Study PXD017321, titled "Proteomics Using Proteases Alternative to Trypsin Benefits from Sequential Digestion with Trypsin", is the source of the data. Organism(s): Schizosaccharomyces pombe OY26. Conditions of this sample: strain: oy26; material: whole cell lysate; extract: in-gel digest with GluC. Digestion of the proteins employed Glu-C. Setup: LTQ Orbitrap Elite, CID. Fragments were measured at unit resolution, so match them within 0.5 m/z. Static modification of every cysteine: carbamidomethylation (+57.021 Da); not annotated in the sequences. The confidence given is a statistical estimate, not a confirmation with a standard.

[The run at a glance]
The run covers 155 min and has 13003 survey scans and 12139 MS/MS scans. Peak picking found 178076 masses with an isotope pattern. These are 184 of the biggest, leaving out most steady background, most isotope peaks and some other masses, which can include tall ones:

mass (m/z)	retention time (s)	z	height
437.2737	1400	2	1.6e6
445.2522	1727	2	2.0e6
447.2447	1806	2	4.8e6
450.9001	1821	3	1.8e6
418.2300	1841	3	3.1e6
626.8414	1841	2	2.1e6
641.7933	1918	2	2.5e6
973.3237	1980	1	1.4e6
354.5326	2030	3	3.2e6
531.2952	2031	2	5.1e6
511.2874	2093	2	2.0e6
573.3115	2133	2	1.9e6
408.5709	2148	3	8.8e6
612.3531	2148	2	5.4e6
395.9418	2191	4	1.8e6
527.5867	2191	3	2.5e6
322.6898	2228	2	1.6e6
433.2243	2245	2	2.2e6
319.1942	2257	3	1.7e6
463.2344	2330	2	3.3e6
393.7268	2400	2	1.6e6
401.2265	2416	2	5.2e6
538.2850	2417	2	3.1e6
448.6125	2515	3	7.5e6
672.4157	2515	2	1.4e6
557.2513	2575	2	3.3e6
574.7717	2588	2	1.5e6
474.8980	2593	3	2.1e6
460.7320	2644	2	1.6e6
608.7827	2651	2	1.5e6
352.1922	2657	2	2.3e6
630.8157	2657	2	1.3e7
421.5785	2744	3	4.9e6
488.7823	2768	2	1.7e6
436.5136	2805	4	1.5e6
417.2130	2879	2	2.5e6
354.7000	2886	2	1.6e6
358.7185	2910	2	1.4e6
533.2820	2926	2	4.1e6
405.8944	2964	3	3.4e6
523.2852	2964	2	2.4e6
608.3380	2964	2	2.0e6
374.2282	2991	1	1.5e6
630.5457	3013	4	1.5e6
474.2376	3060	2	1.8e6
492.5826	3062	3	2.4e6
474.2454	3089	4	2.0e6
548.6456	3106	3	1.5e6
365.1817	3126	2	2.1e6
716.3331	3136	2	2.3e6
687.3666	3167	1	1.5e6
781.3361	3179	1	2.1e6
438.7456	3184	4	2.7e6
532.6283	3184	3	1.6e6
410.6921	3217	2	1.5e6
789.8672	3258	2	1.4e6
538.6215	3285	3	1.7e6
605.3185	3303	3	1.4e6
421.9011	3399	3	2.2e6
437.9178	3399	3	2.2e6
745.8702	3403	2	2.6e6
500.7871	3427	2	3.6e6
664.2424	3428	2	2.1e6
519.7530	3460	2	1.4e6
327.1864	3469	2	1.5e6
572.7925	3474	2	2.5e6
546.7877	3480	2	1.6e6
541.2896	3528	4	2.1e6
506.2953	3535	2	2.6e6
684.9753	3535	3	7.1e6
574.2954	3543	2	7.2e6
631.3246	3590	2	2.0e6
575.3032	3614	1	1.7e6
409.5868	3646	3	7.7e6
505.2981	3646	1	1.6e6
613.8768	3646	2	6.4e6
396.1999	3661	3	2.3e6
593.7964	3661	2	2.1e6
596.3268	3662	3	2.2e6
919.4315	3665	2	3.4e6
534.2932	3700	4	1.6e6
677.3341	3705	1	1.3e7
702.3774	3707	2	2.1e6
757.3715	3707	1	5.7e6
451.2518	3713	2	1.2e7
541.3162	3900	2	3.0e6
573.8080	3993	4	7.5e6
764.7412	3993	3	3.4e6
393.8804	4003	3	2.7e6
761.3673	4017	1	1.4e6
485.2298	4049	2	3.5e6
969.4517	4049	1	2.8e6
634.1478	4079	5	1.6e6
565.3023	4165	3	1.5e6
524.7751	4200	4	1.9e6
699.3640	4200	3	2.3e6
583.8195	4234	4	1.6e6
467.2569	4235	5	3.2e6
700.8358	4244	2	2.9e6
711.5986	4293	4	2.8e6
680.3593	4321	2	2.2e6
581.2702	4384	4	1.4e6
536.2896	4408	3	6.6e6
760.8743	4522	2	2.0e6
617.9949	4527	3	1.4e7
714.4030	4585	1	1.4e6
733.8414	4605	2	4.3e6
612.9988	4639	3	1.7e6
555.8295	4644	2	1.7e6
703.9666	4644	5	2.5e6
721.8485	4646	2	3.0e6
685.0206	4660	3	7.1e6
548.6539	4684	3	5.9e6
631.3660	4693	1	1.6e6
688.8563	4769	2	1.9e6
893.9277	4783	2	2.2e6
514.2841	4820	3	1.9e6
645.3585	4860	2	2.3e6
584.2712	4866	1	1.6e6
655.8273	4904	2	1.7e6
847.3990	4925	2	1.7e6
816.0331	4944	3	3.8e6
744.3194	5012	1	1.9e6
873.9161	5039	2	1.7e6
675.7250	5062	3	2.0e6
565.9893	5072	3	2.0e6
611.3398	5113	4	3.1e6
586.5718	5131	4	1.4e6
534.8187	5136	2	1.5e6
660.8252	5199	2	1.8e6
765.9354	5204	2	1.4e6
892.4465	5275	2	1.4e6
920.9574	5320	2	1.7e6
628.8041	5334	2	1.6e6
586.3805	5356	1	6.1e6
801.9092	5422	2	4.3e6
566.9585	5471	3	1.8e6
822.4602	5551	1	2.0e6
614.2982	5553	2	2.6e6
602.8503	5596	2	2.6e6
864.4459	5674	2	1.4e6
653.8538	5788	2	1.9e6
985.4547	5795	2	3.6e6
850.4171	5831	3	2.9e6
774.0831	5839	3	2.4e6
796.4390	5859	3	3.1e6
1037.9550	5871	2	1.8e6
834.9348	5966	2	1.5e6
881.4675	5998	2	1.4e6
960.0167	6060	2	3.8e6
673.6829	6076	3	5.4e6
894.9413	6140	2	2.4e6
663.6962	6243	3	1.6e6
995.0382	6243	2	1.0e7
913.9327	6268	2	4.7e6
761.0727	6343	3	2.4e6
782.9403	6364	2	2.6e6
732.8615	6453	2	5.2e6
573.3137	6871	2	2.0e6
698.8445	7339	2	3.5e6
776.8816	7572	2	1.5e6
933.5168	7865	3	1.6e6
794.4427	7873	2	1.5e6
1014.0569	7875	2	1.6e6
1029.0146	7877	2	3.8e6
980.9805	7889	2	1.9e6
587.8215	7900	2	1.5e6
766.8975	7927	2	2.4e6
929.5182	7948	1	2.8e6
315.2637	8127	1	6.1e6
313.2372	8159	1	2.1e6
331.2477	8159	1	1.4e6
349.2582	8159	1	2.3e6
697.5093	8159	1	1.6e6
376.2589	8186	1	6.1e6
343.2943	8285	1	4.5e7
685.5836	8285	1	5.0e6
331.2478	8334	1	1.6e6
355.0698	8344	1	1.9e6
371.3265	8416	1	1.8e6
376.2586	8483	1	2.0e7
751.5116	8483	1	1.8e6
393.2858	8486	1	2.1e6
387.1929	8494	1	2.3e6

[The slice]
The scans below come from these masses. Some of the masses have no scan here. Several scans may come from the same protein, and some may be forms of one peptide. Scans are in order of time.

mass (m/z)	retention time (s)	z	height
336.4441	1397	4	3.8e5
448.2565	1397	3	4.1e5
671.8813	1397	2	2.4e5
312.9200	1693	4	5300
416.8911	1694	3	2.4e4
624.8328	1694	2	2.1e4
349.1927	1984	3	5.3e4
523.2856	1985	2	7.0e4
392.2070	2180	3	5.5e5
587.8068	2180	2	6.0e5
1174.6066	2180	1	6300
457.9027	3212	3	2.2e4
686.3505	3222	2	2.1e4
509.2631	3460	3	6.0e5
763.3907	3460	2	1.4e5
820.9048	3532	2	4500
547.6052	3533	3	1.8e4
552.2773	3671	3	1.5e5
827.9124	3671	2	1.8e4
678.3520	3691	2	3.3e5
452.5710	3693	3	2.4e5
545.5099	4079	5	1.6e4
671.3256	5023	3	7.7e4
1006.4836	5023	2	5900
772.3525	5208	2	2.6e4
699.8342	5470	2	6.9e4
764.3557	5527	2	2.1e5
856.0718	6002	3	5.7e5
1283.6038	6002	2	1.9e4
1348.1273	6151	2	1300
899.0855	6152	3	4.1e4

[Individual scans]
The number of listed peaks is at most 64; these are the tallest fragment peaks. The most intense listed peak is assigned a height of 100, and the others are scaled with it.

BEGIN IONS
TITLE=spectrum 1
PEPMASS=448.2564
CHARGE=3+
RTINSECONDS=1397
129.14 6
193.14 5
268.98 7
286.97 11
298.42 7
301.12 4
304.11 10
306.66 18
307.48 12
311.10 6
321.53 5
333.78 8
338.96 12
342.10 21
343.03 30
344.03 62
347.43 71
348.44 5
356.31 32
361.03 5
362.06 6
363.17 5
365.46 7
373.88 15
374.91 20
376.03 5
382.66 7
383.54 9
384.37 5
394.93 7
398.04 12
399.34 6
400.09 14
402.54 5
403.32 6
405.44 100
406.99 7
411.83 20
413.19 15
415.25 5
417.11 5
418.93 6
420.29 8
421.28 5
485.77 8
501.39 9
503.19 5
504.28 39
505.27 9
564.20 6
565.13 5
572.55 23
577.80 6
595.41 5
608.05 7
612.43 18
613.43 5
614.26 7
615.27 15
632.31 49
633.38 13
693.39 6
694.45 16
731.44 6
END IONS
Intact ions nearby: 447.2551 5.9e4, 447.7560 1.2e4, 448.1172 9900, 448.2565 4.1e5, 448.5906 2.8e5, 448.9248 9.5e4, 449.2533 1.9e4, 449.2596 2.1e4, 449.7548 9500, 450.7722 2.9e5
Match: AKRQKVQAERE
Estimated confidence: confident
Assigned peaks:
mz,ion
347.43,b9(3+) or b6-H2O(2+)
632.31,y5
504.28,y4
356.31,b3 or b6(2+)
572.55,y9(2+)
612.43,b5
306.66,b5(2+)
694.45,b6-NH3
615.27,y5-NH3
633.38,y5 isotope
304.11,y2
505.27,y4 isotope
420.29,b7(2+)
731.44,y6
613.43,b5 isotope
415.25,y3-H2O

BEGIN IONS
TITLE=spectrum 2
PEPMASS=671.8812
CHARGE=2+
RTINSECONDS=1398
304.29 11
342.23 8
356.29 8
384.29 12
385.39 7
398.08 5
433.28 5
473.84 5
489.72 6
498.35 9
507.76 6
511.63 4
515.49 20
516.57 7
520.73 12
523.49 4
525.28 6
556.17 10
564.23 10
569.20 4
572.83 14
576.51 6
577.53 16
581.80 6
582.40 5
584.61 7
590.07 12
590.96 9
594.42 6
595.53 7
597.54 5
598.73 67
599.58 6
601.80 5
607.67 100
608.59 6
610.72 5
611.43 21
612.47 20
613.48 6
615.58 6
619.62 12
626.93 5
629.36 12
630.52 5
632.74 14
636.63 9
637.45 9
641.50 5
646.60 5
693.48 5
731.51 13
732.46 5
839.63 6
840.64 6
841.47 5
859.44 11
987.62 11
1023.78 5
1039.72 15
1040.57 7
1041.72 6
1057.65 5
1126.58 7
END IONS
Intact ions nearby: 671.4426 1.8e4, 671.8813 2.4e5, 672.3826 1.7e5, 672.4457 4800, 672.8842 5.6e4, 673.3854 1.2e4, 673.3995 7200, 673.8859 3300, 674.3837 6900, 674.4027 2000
Match: AKRQKVQAERE
Estimated confidence: confident
Assigned peaks:
mz,ion
598.73,b10(2+)
1039.72,b9
731.51,y6
987.62,y8
859.44,y7
304.29,y2
636.63,y10(2+)
356.29,b3
595.53,b5-NH3
1040.57,b9 isotope
594.42,b5-H2O
839.63,b7
732.46,y6 isotope
693.48,b6-H2O
433.28,y3

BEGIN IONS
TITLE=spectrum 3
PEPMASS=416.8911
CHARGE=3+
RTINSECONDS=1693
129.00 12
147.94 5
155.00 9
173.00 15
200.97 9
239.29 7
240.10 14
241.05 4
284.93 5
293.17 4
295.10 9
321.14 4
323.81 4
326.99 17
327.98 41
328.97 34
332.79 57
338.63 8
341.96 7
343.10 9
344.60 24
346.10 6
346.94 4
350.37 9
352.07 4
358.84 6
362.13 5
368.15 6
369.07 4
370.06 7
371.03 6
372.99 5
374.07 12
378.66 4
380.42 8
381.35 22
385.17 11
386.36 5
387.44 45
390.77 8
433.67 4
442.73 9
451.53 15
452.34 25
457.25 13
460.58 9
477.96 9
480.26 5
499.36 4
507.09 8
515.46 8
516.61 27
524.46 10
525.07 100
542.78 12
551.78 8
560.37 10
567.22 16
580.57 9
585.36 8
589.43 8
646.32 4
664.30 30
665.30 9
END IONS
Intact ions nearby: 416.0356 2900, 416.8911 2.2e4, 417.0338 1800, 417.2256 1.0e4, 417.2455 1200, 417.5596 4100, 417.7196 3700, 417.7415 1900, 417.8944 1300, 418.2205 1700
Match: AEKQKPSGKFE
Estimated confidence: confident
Assigned peaks:
mz,ion
525.07,y9(2+)
332.79,y6(2+)
664.30,y6
567.22,y5
173.00,a2
457.25,b4
385.17,b7(2+)
477.96,b9(2+)
665.30,y6 isotope
295.10,y2
460.58,y8(2+)
200.97,b2
589.43,y10(2+)
585.36,b5
480.26,y4
147.94,y1
293.17,b5(2+)

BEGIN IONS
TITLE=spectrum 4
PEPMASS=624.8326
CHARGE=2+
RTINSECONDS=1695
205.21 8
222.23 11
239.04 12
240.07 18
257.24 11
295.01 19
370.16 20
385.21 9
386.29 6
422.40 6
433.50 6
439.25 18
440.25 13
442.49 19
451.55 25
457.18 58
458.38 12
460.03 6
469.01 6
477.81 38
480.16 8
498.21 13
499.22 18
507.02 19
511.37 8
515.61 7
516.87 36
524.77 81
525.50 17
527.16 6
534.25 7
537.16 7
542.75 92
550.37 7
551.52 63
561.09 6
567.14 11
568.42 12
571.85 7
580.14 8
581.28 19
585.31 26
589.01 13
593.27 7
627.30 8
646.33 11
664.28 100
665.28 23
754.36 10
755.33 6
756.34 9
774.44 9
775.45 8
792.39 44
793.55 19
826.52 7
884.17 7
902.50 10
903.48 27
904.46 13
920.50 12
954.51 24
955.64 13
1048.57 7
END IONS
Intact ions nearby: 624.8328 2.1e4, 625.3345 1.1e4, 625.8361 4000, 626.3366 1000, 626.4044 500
The same neutral mass as scan 3, at another charge and at about the same time. Shared peaks include scan 3's b5, b7(2+), b9(2+), y2, y4, y5, y6 and y9(2+).
Match: AEKQKPSGKFE
Estimated confidence: confident
Assigned peaks:
mz,ion
664.28,y6
524.77,y9(2+)
551.52,b10(2+)
457.18,b4
792.39,y7
477.81,b9(2+)
585.31,b5
954.51,b9
793.55,y7 isotope
295.01,y2
439.25,b4-H2O
955.64,b9 isotope
458.38,b4 isotope
920.50,y8
646.33,y6-H2O
567.14,y5
385.21,b7(2+)
480.16,y4
1048.57,y9
826.52,b8

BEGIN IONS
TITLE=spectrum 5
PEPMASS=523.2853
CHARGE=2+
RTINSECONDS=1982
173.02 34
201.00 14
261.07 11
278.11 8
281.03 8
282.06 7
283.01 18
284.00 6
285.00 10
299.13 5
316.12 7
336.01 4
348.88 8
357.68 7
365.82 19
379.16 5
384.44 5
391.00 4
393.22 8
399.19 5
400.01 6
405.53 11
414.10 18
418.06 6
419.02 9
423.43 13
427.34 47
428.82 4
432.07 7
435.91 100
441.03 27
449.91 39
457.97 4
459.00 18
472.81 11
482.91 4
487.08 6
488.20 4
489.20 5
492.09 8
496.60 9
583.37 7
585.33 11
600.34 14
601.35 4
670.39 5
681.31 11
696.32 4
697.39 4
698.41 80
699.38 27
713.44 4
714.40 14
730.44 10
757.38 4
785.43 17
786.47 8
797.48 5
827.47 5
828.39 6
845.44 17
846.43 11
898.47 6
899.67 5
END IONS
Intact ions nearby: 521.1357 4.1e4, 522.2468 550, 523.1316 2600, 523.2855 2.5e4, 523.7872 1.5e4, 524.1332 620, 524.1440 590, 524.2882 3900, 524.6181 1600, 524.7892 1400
Match: TVDRKNALE
Estimated confidence: confident
Assigned peaks:
mz,ion
449.91,b8(2+)
173.02,a2
365.82,y6(2+)
845.44,y7
785.43,b7
714.40,b6
600.34,b5
201.00,b2
423.43,y7(2+)
261.07,y2
472.81,y8(2+)
846.43,y7 isotope
730.44,y6
786.47,b7 isotope
316.12,b3
583.37,b5-NH3
828.39,y7-NH3
898.47,b8
827.47,y7-H2O
696.32,b6-H2O
601.35,b5 isotope
713.44,y6-NH3
757.38,a7

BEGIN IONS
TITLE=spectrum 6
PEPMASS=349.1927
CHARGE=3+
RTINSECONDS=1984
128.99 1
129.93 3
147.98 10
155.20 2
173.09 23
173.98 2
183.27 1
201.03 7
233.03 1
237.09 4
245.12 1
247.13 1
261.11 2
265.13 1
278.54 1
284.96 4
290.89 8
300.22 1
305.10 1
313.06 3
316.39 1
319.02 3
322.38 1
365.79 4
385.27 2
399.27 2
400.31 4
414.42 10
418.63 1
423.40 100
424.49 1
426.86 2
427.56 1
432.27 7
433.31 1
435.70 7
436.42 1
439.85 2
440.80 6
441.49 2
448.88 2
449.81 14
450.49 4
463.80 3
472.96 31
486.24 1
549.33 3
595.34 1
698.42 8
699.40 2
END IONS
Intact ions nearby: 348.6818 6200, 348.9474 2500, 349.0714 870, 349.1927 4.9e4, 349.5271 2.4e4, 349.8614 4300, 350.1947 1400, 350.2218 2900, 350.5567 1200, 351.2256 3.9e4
The same neutral mass as scan 5, at another charge and at about the same time. Recurring here: scan 5's b2, b8(2+), y6(2+), y7(2+) and y8(2+).
Match: TVDRKNALE
Estimated confidence: confident
Assigned peaks:
mz,ion
423.40,y7(2+)
472.96,y8(2+)
173.09,a2
449.81,b8(2+)
414.42,y7-H2O(2+)
147.98,y1
201.03,b2
440.80,b8-H2O(2+)
365.79,y6(2+)

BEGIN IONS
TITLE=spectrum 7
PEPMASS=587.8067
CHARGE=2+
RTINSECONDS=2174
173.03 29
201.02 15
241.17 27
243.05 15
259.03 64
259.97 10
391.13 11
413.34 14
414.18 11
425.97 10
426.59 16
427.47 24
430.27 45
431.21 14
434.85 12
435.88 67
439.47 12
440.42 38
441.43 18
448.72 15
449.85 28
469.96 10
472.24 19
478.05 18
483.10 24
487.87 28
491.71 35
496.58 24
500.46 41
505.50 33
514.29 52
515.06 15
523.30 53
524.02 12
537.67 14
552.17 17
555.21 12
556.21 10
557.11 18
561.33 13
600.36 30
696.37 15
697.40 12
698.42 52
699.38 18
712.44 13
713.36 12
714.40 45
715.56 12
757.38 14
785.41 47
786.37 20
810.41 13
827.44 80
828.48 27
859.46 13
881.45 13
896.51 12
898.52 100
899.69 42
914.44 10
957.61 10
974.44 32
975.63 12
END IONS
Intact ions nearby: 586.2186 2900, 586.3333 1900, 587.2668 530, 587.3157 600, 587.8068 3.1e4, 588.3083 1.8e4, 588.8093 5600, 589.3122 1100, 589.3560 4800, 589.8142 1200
Relative to scan 6, the neutral mass is about 129.04 Da heavier. The peaks in common include that scan's b2. Moved by the same mass, divided by the ion's charge: scan 6's b8(2+) to 514.29 (b9(2+) here), y6(2+) to 430.27 (y7(2+) here), y7(2+) to 487.87 (y8(2+) here).
Match: TVDRKNALEE
Estimated confidence: confident
Assigned peaks:
mz,ion
898.52,b8
514.29,b9(2+)
785.41,b7
430.27,y7(2+)
714.40,b6
899.69,b8 isotope
974.44,y8
600.36,b5
487.87,y8(2+)
786.37,b7 isotope
472.24,b4
201.02,b2
696.37,b6-H2O
881.45,b8-NH3
859.46,y7
715.56,b6 isotope
975.63,y8 isotope

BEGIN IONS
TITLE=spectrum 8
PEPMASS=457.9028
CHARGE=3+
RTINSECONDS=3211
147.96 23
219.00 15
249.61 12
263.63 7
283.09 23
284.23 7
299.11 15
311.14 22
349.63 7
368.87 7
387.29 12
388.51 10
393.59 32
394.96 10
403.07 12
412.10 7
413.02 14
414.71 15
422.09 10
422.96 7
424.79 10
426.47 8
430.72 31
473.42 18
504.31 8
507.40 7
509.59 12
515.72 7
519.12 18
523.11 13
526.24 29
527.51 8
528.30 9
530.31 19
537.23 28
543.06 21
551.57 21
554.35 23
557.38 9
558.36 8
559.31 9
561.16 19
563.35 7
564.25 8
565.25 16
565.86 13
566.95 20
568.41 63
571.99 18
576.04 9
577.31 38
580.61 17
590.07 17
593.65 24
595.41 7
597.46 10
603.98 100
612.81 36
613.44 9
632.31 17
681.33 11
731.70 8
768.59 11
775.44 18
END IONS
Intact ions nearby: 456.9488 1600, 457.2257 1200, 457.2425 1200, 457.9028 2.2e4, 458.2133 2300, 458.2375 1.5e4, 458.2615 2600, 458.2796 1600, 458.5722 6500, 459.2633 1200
Match: HQM[+15.9949]IATDKLVAE
Estimated confidence: confident
Assigned peaks:
mz,ion
603.98,b11-H2O(2+)
568.41,b10-H2O(2+)
577.31,b10(2+)
612.81,b11(2+)
526.24,b4
147.96,y1
775.44,y7
219.00,y2
299.11,b5(2+)
413.02,b3
597.46,b5
559.31,y5
263.63,b4(2+)
349.63,b6(2+)

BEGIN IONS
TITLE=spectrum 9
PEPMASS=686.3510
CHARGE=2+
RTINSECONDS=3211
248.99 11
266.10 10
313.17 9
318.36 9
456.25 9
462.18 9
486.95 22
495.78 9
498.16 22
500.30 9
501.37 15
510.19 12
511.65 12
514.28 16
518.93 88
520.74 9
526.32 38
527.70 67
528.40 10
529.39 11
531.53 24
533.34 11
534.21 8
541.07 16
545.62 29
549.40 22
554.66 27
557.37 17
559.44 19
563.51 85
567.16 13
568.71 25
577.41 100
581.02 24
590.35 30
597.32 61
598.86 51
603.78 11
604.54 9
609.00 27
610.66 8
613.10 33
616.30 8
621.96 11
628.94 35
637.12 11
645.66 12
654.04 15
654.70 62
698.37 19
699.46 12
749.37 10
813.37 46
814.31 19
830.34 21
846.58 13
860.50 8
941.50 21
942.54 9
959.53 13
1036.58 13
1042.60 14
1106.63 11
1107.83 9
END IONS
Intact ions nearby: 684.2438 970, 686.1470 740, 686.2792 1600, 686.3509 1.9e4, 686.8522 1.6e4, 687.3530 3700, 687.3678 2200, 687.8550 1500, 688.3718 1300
The same neutral mass as scan 8, in a different charge state and at about the same time. Recurring here: scan 8's b4, b5, b10(2+), b11(2+) and y5.
Match: HQM[+15.9949]IATDKLVAE
Estimated confidence: confident
Assigned peaks:
mz,ion
577.41,b10(2+)
597.32,b5
813.37,b7
526.32,b4
613.10,b11(2+)
941.50,b8
559.44,y5
814.31,b7 isotope
698.37,b6
1036.58,b9-H2O
959.53,y9
846.58,y8
1106.63,y10
266.10,b2

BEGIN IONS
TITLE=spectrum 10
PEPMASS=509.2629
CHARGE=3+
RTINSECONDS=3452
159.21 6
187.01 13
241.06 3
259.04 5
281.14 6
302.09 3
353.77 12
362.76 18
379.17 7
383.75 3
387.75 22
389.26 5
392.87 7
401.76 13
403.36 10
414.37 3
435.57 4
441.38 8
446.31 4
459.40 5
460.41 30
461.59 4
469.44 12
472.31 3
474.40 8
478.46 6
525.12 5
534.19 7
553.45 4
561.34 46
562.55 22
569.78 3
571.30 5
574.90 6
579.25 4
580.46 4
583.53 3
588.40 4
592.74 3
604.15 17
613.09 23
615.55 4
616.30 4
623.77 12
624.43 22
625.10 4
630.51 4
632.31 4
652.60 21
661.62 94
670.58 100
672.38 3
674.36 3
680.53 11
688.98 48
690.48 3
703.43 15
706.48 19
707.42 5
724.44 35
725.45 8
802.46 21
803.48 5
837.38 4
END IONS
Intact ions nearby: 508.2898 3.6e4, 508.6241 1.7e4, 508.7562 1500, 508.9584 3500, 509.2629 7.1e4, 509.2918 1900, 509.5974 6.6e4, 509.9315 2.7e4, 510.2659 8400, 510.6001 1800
Match: GEDTTKAVYTAKLE
Estimated confidence: confident
Assigned peaks:
mz,ion
670.58,y12(2+)
661.62,y12-H2O(2+)
561.34,y5
724.44,y6
460.41,y4
613.09,y11(2+)
624.43,b12-H2O(2+)
802.46,b8
706.48,y6-H2O
362.76,y6(2+)
703.43,b7
187.01,b2
401.76,b8(2+)
474.40,b9-H2O(2+)
725.45,y6 isotope
159.21,a2
803.48,b8 isotope
389.26,y3
632.31,b6
461.59,y4 isotope
302.09,b3

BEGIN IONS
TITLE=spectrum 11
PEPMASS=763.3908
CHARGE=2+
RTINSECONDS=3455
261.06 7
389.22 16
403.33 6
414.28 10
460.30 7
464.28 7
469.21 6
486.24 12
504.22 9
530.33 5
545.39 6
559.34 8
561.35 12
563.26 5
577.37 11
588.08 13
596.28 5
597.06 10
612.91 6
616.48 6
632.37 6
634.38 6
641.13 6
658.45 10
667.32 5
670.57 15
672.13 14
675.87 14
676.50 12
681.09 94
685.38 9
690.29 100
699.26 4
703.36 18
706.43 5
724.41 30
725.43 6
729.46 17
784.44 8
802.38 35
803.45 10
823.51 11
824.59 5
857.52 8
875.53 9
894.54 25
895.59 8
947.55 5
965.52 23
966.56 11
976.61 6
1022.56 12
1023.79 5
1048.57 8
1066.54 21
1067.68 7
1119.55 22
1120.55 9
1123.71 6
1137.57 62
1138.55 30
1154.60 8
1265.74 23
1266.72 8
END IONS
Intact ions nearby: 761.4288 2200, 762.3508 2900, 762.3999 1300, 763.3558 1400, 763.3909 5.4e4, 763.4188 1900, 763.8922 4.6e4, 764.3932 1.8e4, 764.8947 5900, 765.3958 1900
The same neutral mass as scan 10, in a different charge state and at about the same time. Recurring here: that scan's b7, b8, y3, y4, y5, y6, y11(2+) and y12(2+).
Match: GEDTTKAVYTAKLE
Estimated confidence: confident
Assigned peaks:
mz,ion
690.29,b13(2+)
681.09,b13-H2O(2+)
1137.57,b11
802.38,b8
1138.55,b11 isotope
724.41,y6
894.54,y8
965.52,b9
1265.74,b12
1119.55,b11-H2O
1066.54,b10
703.36,b7
389.22,y3
670.57,y12(2+)
1022.56,y9
561.35,y5
486.24,b5-H2O
823.51,y7
966.56,b9 isotope
803.45,b8 isotope
685.38,b7-H2O
504.22,b5
1266.72,b12 isotope
895.59,y8 isotope
784.44,b8-H2O
1048.57,b10-H2O
460.30,y4
261.06,y2
1067.68,b10 isotope
1123.71,y10
632.37,b6
612.91,y11(2+)
725.43,y6 isotope
947.55,b9-H2O
824.59,y7 isotope
706.43,y6-H2O

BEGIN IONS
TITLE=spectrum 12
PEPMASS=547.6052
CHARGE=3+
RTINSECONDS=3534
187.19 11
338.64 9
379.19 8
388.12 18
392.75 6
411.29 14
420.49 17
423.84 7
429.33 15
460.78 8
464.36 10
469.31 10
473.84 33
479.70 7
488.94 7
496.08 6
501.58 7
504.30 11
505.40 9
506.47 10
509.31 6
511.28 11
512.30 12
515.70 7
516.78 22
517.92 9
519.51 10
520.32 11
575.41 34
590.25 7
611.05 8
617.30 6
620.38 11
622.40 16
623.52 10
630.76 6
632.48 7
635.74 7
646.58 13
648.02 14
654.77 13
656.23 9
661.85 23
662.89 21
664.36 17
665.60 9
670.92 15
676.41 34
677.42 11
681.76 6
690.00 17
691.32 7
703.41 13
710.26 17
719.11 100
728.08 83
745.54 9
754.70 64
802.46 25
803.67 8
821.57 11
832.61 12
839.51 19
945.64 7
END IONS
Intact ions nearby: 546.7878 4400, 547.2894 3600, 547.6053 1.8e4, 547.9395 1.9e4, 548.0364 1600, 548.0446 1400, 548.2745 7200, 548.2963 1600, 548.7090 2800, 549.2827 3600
Compared with scan 11, the neutral mass is about 115.03 Da heavier. Shared peaks include scan 11's b6, b7, b8 and b13(2+). Shifted by that mass, divided by the ion's charge: scan 11's y4 to 575.41 (y5 here), y5 to 676.41 (y6 here), y6 to 839.51 (y7 here), y12(2+) to 728.08 (y13(2+) here).
Match: GEDTTKAVYTAKLED
Estimated confidence: confident
Assigned peaks:
mz,ion
719.11,y13-H2O(2+)
728.08,y13(2+)
754.70,b14(2+)
676.41,y6
575.41,y5
802.46,b8
839.51,y7
690.00,b13(2+)
420.49,y7(2+)
703.41,b7
187.19,b2
677.42,y6 isotope
504.30,y4 or b5
745.54,b14-H2O(2+)
611.05,y11-H2O(2+)
632.48,b6
392.75,b8-H2O(2+)

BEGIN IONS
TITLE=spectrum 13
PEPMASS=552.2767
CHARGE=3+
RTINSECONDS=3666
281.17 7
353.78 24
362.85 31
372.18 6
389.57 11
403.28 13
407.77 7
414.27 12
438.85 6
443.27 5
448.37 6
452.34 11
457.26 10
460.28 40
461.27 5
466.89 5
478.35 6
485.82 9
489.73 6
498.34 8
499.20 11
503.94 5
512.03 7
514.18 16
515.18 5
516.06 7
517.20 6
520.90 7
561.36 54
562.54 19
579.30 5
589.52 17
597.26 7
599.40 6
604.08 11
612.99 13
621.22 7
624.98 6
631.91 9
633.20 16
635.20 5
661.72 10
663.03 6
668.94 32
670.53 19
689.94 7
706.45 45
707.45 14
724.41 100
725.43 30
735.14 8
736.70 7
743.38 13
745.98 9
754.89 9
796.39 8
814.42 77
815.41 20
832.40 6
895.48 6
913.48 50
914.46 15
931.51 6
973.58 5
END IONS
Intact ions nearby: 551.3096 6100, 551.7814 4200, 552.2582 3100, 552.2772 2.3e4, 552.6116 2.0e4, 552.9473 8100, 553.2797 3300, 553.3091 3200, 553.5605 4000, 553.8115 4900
Compared with scan 11, the neutral mass is about 129.04 Da heavier. Recurring here: scan 11's y4, y5, y6, y11(2+) and y12(2+). Shifted by that mass: scan 11's b5 to 633.20 (b6 here), b7 to 832.40 (b8 here), b8 to 931.51 (b9 here).
Match: EGEDTTKAVYTAKLE
Estimated confidence: confident
Assigned peaks:
mz,ion
724.41,y6
814.42,b8-H2O
561.36,y5
913.48,b9-H2O
706.45,y6-H2O
460.28,y4
362.85,y6(2+)
725.43,y6 isotope
815.41,b8-H2O isotope
670.53,y12(2+)
589.52,b11-H2O(2+)
633.20,b6
514.18,b5-H2O
914.46,b9-H2O isotope
707.45,y6-H2O isotope
612.99,y11(2+)
743.38,b7-H2O
604.08,y11-H2O(2+)
457.26,b9-H2O(2+)
735.14,y13(2+)
512.03,y9(2+)
281.17,y5(2+)
931.51,b9
832.40,b8
461.27,y4 isotope
515.18,b5-H2O isotope
443.27,y4-NH3

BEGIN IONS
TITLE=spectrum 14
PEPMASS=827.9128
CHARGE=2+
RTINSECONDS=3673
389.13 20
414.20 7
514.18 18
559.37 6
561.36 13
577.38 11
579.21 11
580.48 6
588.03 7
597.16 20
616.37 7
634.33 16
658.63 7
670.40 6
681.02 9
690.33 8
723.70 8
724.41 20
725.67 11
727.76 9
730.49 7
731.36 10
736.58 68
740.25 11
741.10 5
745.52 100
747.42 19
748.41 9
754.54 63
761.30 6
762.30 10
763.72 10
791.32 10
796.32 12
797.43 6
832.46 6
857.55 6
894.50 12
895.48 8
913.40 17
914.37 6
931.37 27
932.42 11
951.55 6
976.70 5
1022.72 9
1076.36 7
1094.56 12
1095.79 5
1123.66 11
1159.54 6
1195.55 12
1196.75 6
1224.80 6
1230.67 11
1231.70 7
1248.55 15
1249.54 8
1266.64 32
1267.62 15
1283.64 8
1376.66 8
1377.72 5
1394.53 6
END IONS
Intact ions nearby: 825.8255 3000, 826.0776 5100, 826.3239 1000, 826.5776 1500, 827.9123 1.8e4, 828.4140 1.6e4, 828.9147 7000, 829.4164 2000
The same neutral mass as scan 13, in a different charge state and at about the same time. Recurring here: that scan's b8, b9, y5, y6 and y12(2+).
Match: EGEDTTKAVYTAKLE
Estimated confidence: confident
Assigned peaks:
mz,ion
745.52,b14-H2O(2+)
754.54,b14(2+) or y14-H2O(2+)
1266.64,b12
931.37,b9
724.41,y6
389.13,y3
514.18,b5-H2O
913.40,b9-H2O
1248.55,b12-H2O
1267.62,b12 isotope
561.36,y5
894.50,y8
1195.55,b11
1094.56,b10
1123.66,y10
932.42,b9 isotope
1022.72,y9
895.48,y8 isotope
1376.66,b13-H2O
1224.80,y11
761.30,b7
670.40,y12(2+)
832.46,b8

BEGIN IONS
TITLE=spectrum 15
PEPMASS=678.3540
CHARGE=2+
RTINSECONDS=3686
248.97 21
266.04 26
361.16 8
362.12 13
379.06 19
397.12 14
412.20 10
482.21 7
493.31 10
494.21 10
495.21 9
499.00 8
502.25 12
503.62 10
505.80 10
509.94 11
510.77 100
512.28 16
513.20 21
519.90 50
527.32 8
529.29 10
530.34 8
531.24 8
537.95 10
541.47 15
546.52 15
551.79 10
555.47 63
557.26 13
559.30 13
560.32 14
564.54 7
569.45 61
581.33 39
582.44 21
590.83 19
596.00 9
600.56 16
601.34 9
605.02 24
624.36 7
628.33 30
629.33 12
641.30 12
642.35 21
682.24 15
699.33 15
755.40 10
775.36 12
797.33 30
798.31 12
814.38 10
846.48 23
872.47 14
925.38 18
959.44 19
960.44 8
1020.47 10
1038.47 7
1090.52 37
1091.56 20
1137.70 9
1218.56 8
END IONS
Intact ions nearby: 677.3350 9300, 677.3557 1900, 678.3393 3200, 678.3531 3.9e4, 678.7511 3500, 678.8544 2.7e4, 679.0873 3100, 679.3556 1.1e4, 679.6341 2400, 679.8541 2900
Compared with scan 8, this peptide measures about 15.99 Da lighter. The peaks in common include scan 8's y5 and y7. Moved by the same mass, divided by the ion's charge: scan 8's b3 to 397.12, b5 to 581.33, b10(2+) to 569.45.
Match: HQMIATDKLVAE
Estimated confidence: confident
Assigned peaks:
mz,ion
569.45,b10(2+)
519.90,b9(2+)
581.33,b5
1090.52,y10
797.33,b7
266.04,b2
846.48,y8
248.97,b2-NH3
1091.56,y10 isotope
959.44,y9
379.06,b3-H2O
925.38,b8
682.24,b6
397.12,b3
559.30,y5
798.31,b7 isotope
775.36,y7
1020.47,b9-H2O
960.44,y9 isotope
1218.56,y11
1038.47,b9
482.21,a4

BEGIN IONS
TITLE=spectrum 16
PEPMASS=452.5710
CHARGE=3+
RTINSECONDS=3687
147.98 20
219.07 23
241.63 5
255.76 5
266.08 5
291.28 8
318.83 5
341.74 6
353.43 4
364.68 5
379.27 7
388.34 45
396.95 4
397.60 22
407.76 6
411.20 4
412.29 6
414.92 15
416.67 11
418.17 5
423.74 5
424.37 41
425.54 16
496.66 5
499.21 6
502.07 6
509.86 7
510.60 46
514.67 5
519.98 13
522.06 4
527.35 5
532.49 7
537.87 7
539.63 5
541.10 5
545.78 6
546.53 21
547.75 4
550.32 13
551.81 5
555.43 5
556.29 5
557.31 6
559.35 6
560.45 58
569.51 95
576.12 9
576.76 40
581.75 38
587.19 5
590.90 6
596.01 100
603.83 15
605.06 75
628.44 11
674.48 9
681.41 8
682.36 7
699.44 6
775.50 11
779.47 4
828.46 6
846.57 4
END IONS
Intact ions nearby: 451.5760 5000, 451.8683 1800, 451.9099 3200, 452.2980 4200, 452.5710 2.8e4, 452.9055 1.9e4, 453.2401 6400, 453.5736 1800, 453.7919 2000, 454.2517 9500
The same neutral mass as scan 15, in a different charge state and at about the same time. Shared peaks include that scan's b2, b9(2+), b10(2+), y5, y7 and y8.
Match: HQMIATDKLVAE
Estimated confidence: confident
Assigned peaks:
mz,ion
596.01,b11-H2O(2+)
569.51,b10(2+)
605.06,b11(2+)
560.45,b10-H2O(2+)
388.34,y7(2+)
219.07,y2
147.98,y1
414.92,y8-H2O(2+)
519.98,b9(2+)
775.50,y7
674.48,y6
291.28,b5(2+)
559.35,y5
266.08,b2
846.57,y8

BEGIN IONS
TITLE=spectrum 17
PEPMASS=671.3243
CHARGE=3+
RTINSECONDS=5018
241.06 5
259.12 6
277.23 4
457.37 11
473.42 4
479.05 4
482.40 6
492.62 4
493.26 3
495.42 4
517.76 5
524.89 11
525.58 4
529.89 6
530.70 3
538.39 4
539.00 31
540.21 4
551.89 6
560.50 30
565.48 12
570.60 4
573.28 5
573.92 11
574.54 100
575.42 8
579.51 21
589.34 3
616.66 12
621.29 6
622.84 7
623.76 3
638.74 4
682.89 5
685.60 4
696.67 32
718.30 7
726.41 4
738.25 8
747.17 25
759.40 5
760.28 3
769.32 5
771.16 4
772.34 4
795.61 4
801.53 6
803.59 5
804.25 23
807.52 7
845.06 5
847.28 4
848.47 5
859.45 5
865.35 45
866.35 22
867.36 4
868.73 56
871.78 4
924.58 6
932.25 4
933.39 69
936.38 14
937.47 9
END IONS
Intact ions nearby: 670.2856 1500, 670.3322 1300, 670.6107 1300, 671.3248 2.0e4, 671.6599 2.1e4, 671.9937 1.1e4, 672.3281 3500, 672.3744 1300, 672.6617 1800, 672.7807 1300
Match: TRAKLDDIYAPFTNEEE
Estimated confidence: confident
Assigned peaks:
mz,ion
574.54,b10(2+)
933.39,b16(2+)
868.73,b15(2+)
865.35,y7
696.67,b12(2+)
539.00,b9(2+)
747.17,b13(2+)
804.25,b14(2+)
866.35,y7 isotope
579.51,b15(3+)
936.38,y8
565.48,b10-H2O(2+)
457.37,b4 or b8(2+)
937.47,y8 isotope
259.12,y2-H2O
621.29,y5
277.23,y2

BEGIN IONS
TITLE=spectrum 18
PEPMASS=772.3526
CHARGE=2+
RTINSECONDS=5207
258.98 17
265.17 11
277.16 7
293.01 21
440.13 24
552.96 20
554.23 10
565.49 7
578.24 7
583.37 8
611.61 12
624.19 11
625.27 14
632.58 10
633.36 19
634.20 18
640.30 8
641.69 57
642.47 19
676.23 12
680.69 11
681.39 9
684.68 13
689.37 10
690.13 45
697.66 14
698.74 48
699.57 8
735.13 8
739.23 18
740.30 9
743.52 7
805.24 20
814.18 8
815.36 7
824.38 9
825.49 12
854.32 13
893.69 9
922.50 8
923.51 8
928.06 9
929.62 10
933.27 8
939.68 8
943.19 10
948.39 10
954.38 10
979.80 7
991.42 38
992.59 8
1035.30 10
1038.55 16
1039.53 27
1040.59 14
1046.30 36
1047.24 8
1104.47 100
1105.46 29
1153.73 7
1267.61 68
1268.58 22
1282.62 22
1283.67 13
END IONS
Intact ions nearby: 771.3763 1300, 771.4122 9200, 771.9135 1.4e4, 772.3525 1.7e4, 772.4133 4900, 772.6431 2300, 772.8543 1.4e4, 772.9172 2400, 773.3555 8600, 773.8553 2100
Match: M[+15.9949]LTKAEDWLYEE
Estimated confidence: confident
Assigned peaks:
mz,ion
1104.47,b9
1267.61,b10
698.74,y11(2+) or b11(2+)
690.13,b6
991.42,b8
1105.46,b9 isotope
440.13,y3
1268.58,b10 isotope
552.96,y4 or b9(2+)
805.24,b7
739.23,y5
258.98,y2-H2O
854.32,y6
740.30,y5 isotope
992.59,b8 isotope
277.16,y2

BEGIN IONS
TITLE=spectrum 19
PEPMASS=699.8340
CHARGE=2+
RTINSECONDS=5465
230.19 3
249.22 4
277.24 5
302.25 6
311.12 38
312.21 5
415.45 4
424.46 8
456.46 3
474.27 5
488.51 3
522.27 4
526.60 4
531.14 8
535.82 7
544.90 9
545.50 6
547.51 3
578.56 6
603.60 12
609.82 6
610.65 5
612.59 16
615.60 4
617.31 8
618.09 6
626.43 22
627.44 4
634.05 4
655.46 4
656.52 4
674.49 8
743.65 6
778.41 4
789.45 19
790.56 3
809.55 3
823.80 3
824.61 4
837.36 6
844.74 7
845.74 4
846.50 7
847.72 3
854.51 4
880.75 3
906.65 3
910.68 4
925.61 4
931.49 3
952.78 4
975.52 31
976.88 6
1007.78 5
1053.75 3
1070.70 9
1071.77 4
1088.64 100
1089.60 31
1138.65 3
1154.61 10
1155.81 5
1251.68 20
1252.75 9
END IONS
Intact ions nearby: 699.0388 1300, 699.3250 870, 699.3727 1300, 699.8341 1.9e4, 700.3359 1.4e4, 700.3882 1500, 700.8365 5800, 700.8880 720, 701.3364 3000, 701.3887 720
Match: MLTKAEDWLYE
Estimated confidence: confident
Assigned peaks:
mz,ion
1088.64,b9
311.12,y2
1089.60,b9 isotope
975.52,b8
626.43,b10(2+)
1251.68,b10
789.45,b7
1154.61,y9
1070.70,b9-H2O
1252.75,b10 isotope
544.90,b9(2+)
674.49,b6
545.50,b5
474.27,b4
1071.77,b9-H2O isotope
854.51,y6
790.56,b7 isotope
456.46,b4-H2O

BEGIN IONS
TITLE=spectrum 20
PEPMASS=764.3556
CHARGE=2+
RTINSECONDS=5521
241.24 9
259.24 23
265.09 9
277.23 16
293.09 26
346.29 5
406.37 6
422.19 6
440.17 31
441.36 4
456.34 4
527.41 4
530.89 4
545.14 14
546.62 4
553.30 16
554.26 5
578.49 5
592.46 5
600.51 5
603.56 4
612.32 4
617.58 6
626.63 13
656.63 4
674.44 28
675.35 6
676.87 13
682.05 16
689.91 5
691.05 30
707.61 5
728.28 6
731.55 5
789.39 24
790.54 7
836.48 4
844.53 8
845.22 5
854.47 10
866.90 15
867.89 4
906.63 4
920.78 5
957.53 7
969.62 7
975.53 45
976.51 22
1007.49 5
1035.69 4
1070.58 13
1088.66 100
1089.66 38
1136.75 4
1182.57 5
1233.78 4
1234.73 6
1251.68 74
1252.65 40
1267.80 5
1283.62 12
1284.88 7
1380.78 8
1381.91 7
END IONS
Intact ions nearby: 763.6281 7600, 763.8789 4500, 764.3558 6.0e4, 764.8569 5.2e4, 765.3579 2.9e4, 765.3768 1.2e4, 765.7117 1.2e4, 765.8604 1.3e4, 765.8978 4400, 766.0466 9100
Relative to scan 18, the neutral mass is about 15.99 Da lighter. Shared peaks include that scan's y2, y3 and y6. Shifted by that mass: that scan's b6 to 674.44, b7 to 789.39, b8 to 975.53, b9 to 1088.66, b10 to 1251.68.
Match: MLTKAEDWLYEE
Estimated confidence: confident
Assigned peaks:
mz,ion
1088.66,b9
1251.68,b10
975.53,b8
1252.65,b10 isotope
1089.66,b9 isotope
440.17,y3
691.05,b11(2+)
674.44,b6
789.39,b7
259.24,y2-H2O
976.51,b8 isotope
682.05,b11-H2O(2+)
277.23,y2
553.30,y4
545.14,b5 or b9(2+)
1070.58,b9-H2O
626.63,b10(2+)
1283.62,y10
854.47,y6
1380.78,b11
790.54,b7 isotope
957.53,b8-H2O
1381.91,b11 isotope
1234.73,b10-NH3
422.19,y3-H2O
675.35,b6 isotope
554.26,y4 isotope
1182.57,y9
346.29,b3
1233.78,b10-H2O
527.41,b5-H2O
836.48,y6-H2O
441.36,y3 isotope
456.34,b4-H2O

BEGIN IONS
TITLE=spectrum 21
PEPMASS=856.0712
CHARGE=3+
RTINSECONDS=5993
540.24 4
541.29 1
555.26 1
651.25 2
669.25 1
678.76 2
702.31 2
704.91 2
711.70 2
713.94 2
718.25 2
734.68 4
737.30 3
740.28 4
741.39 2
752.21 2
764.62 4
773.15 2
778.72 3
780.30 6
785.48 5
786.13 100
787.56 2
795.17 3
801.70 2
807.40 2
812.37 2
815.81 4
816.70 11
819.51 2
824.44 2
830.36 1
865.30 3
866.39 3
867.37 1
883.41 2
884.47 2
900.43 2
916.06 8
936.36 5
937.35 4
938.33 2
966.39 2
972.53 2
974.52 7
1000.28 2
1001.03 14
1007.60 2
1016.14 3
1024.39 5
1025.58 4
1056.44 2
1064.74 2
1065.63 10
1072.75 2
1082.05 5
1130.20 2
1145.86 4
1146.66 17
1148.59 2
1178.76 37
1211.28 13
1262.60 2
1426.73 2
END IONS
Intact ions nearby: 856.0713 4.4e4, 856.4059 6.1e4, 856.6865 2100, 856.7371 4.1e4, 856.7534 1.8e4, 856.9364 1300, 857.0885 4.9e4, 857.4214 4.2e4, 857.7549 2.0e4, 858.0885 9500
Match: YIYDTRAKLDDIYAPFTNEEE
Estimated confidence: fairly confident
Assigned peaks:
mz,ion
936.36,y8
815.81,b13(2+)
866.39,b7-NH3
812.37,b6
867.37,b7-NH3 isotope

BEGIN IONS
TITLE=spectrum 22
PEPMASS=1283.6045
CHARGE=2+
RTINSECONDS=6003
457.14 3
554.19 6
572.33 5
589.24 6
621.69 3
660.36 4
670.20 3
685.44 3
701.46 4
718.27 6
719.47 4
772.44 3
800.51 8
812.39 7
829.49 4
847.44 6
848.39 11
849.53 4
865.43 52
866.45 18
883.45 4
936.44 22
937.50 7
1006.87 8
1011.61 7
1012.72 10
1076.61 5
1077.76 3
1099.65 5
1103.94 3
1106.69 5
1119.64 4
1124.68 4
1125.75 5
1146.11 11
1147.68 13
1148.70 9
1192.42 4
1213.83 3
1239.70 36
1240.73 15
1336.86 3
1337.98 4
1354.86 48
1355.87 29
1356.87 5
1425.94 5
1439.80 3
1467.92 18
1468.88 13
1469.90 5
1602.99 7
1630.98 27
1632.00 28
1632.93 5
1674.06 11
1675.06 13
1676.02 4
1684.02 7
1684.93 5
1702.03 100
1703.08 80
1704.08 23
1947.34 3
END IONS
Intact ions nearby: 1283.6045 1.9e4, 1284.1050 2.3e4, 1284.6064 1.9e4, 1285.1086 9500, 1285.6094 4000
Match: YIYDTRAKLDDIYAPFTNEEE
Estimated confidence: confident
Assigned peaks:
mz,ion
1702.03,b14
1703.08,b14 isotope
865.43,y7
1354.86,b11
1239.70,b10
1355.87,b11 isotope
1632.00,b13 isotope
1630.98,b13
936.44,y8
1467.92,b12
1240.73,b10 isotope
1468.88,b12 isotope
1674.06,a14
848.39,y7-NH3
1006.87,y17(2+)
1011.61,b8
812.39,b6
937.50,y8 isotope
847.44,y7-H2O
1106.69,b9-H2O
1099.65,y9
883.45,b7
1124.68,b9
849.53,y7-NH3 isotope
1439.80,a12
1336.86,b11-H2O

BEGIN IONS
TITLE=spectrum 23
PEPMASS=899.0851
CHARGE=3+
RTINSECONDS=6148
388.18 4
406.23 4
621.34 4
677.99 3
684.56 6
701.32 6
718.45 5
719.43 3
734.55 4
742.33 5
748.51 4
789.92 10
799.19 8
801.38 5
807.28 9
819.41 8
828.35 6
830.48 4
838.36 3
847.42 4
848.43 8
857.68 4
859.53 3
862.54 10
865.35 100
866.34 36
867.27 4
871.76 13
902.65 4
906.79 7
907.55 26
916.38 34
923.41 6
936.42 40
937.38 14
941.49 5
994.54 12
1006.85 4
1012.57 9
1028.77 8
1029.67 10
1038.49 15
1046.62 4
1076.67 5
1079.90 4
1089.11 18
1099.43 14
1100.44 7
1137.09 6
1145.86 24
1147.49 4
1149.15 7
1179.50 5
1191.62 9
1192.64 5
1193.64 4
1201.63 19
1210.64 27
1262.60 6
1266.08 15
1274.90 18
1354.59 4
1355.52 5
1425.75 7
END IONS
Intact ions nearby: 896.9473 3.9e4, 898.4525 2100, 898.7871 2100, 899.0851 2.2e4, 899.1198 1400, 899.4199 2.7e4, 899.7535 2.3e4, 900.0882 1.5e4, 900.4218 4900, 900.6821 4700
Compared with scan 22, the neutral mass is about 129.04 Da heavier. Recurring here: scan 22's y7, y8 and y9. Shifted by that mass: that scan's b6 to 941.49 (b7 here), b7 to 1012.57 (b8 here).
Match: EYIYDTRAKLDDIYAPFTNEEE
Estimated confidence: confident
Assigned peaks:
mz,ion
865.35,y7
936.42,y8
866.34,y7 isotope
916.38,b15(2+)
1145.86,b19(2+) or y19(2+)
1274.90,b21(2+) or y21-H2O(2+)
1038.49,b17(2+)
1266.08,b21-NH3(2+) or b21-H2O(2+)
937.38,y8 isotope
1099.43,y9
994.54,b8-H2O
789.92,b13-H2O(2+)
1012.57,b8
807.28,b20(3+)
848.43,y7-NH3
799.19,b13(2+)
1100.44,y9 isotope
923.41,b7-H2O
941.49,b7
742.33,b12(2+)
847.42,y7-H2O
621.34,y5

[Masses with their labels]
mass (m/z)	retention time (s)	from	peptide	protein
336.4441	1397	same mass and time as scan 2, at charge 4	AKRQKVQAERE	pss1
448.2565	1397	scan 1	AKRQKVQAERE	pss1
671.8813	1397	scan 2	AKRQKVQAERE	pss1
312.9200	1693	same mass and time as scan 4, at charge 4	AEKQKPSGKFE	pss1
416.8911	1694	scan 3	AEKQKPSGKFE	pss1
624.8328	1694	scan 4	AEKQKPSGKFE	pss1
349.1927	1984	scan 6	TVDRKNALE	pss1
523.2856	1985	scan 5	TVDRKNALE	pss1
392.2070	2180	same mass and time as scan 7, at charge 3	TVDRKNALEE	pss1
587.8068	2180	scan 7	TVDRKNALEE	pss1
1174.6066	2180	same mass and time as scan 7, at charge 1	TVDRKNALEE	pss1
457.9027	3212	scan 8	HQM[+15.9949]IATDKLVAE	pss1
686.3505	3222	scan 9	HQM[+15.9949]IATDKLVAE	pss1
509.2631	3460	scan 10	GEDTTKAVYTAKLE	pss1
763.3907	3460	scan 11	GEDTTKAVYTAKLE	pss1
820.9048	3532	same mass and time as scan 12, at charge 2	GEDTTKAVYTAKLED	pss1
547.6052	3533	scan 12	GEDTTKAVYTAKLED	pss1
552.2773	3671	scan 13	EGEDTTKAVYTAKLE	pss1
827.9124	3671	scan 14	EGEDTTKAVYTAKLE	pss1
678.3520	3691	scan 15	HQMIATDKLVAE	pss1
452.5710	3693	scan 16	HQMIATDKLVAE	pss1
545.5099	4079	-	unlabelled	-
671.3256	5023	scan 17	TRAKLDDIYAPFTNEEE	pss1
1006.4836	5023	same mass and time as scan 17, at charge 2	TRAKLDDIYAPFTNEEE	pss1
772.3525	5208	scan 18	M[+15.9949]LTKAEDWLYEE	pss1
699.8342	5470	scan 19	MLTKAEDWLYE	pss1
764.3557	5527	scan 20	MLTKAEDWLYEE	pss1
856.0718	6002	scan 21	YIYDTRAKLDDIYAPFTNEEE	pss1
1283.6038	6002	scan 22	YIYDTRAKLDDIYAPFTNEEE	pss1
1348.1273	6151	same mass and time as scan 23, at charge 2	EYIYDTRAKLDDIYAPFTNEEE	pss1
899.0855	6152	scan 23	EYIYDTRAKLDDIYAPFTNEEE	pss1

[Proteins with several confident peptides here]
- Scans 1, 2, 3, 4, 5, 6, 7, 8, 9, 10, 11, 12, 13, 14, 15, 16, 17, 18, 19, 20, 21, 22 and 23: 13 peptides of Heat shock protein homolog pss1 (pss1, O59838). These scans cover residues 564-606, 613-639, 657-667 and 677-687 of its 720 residues.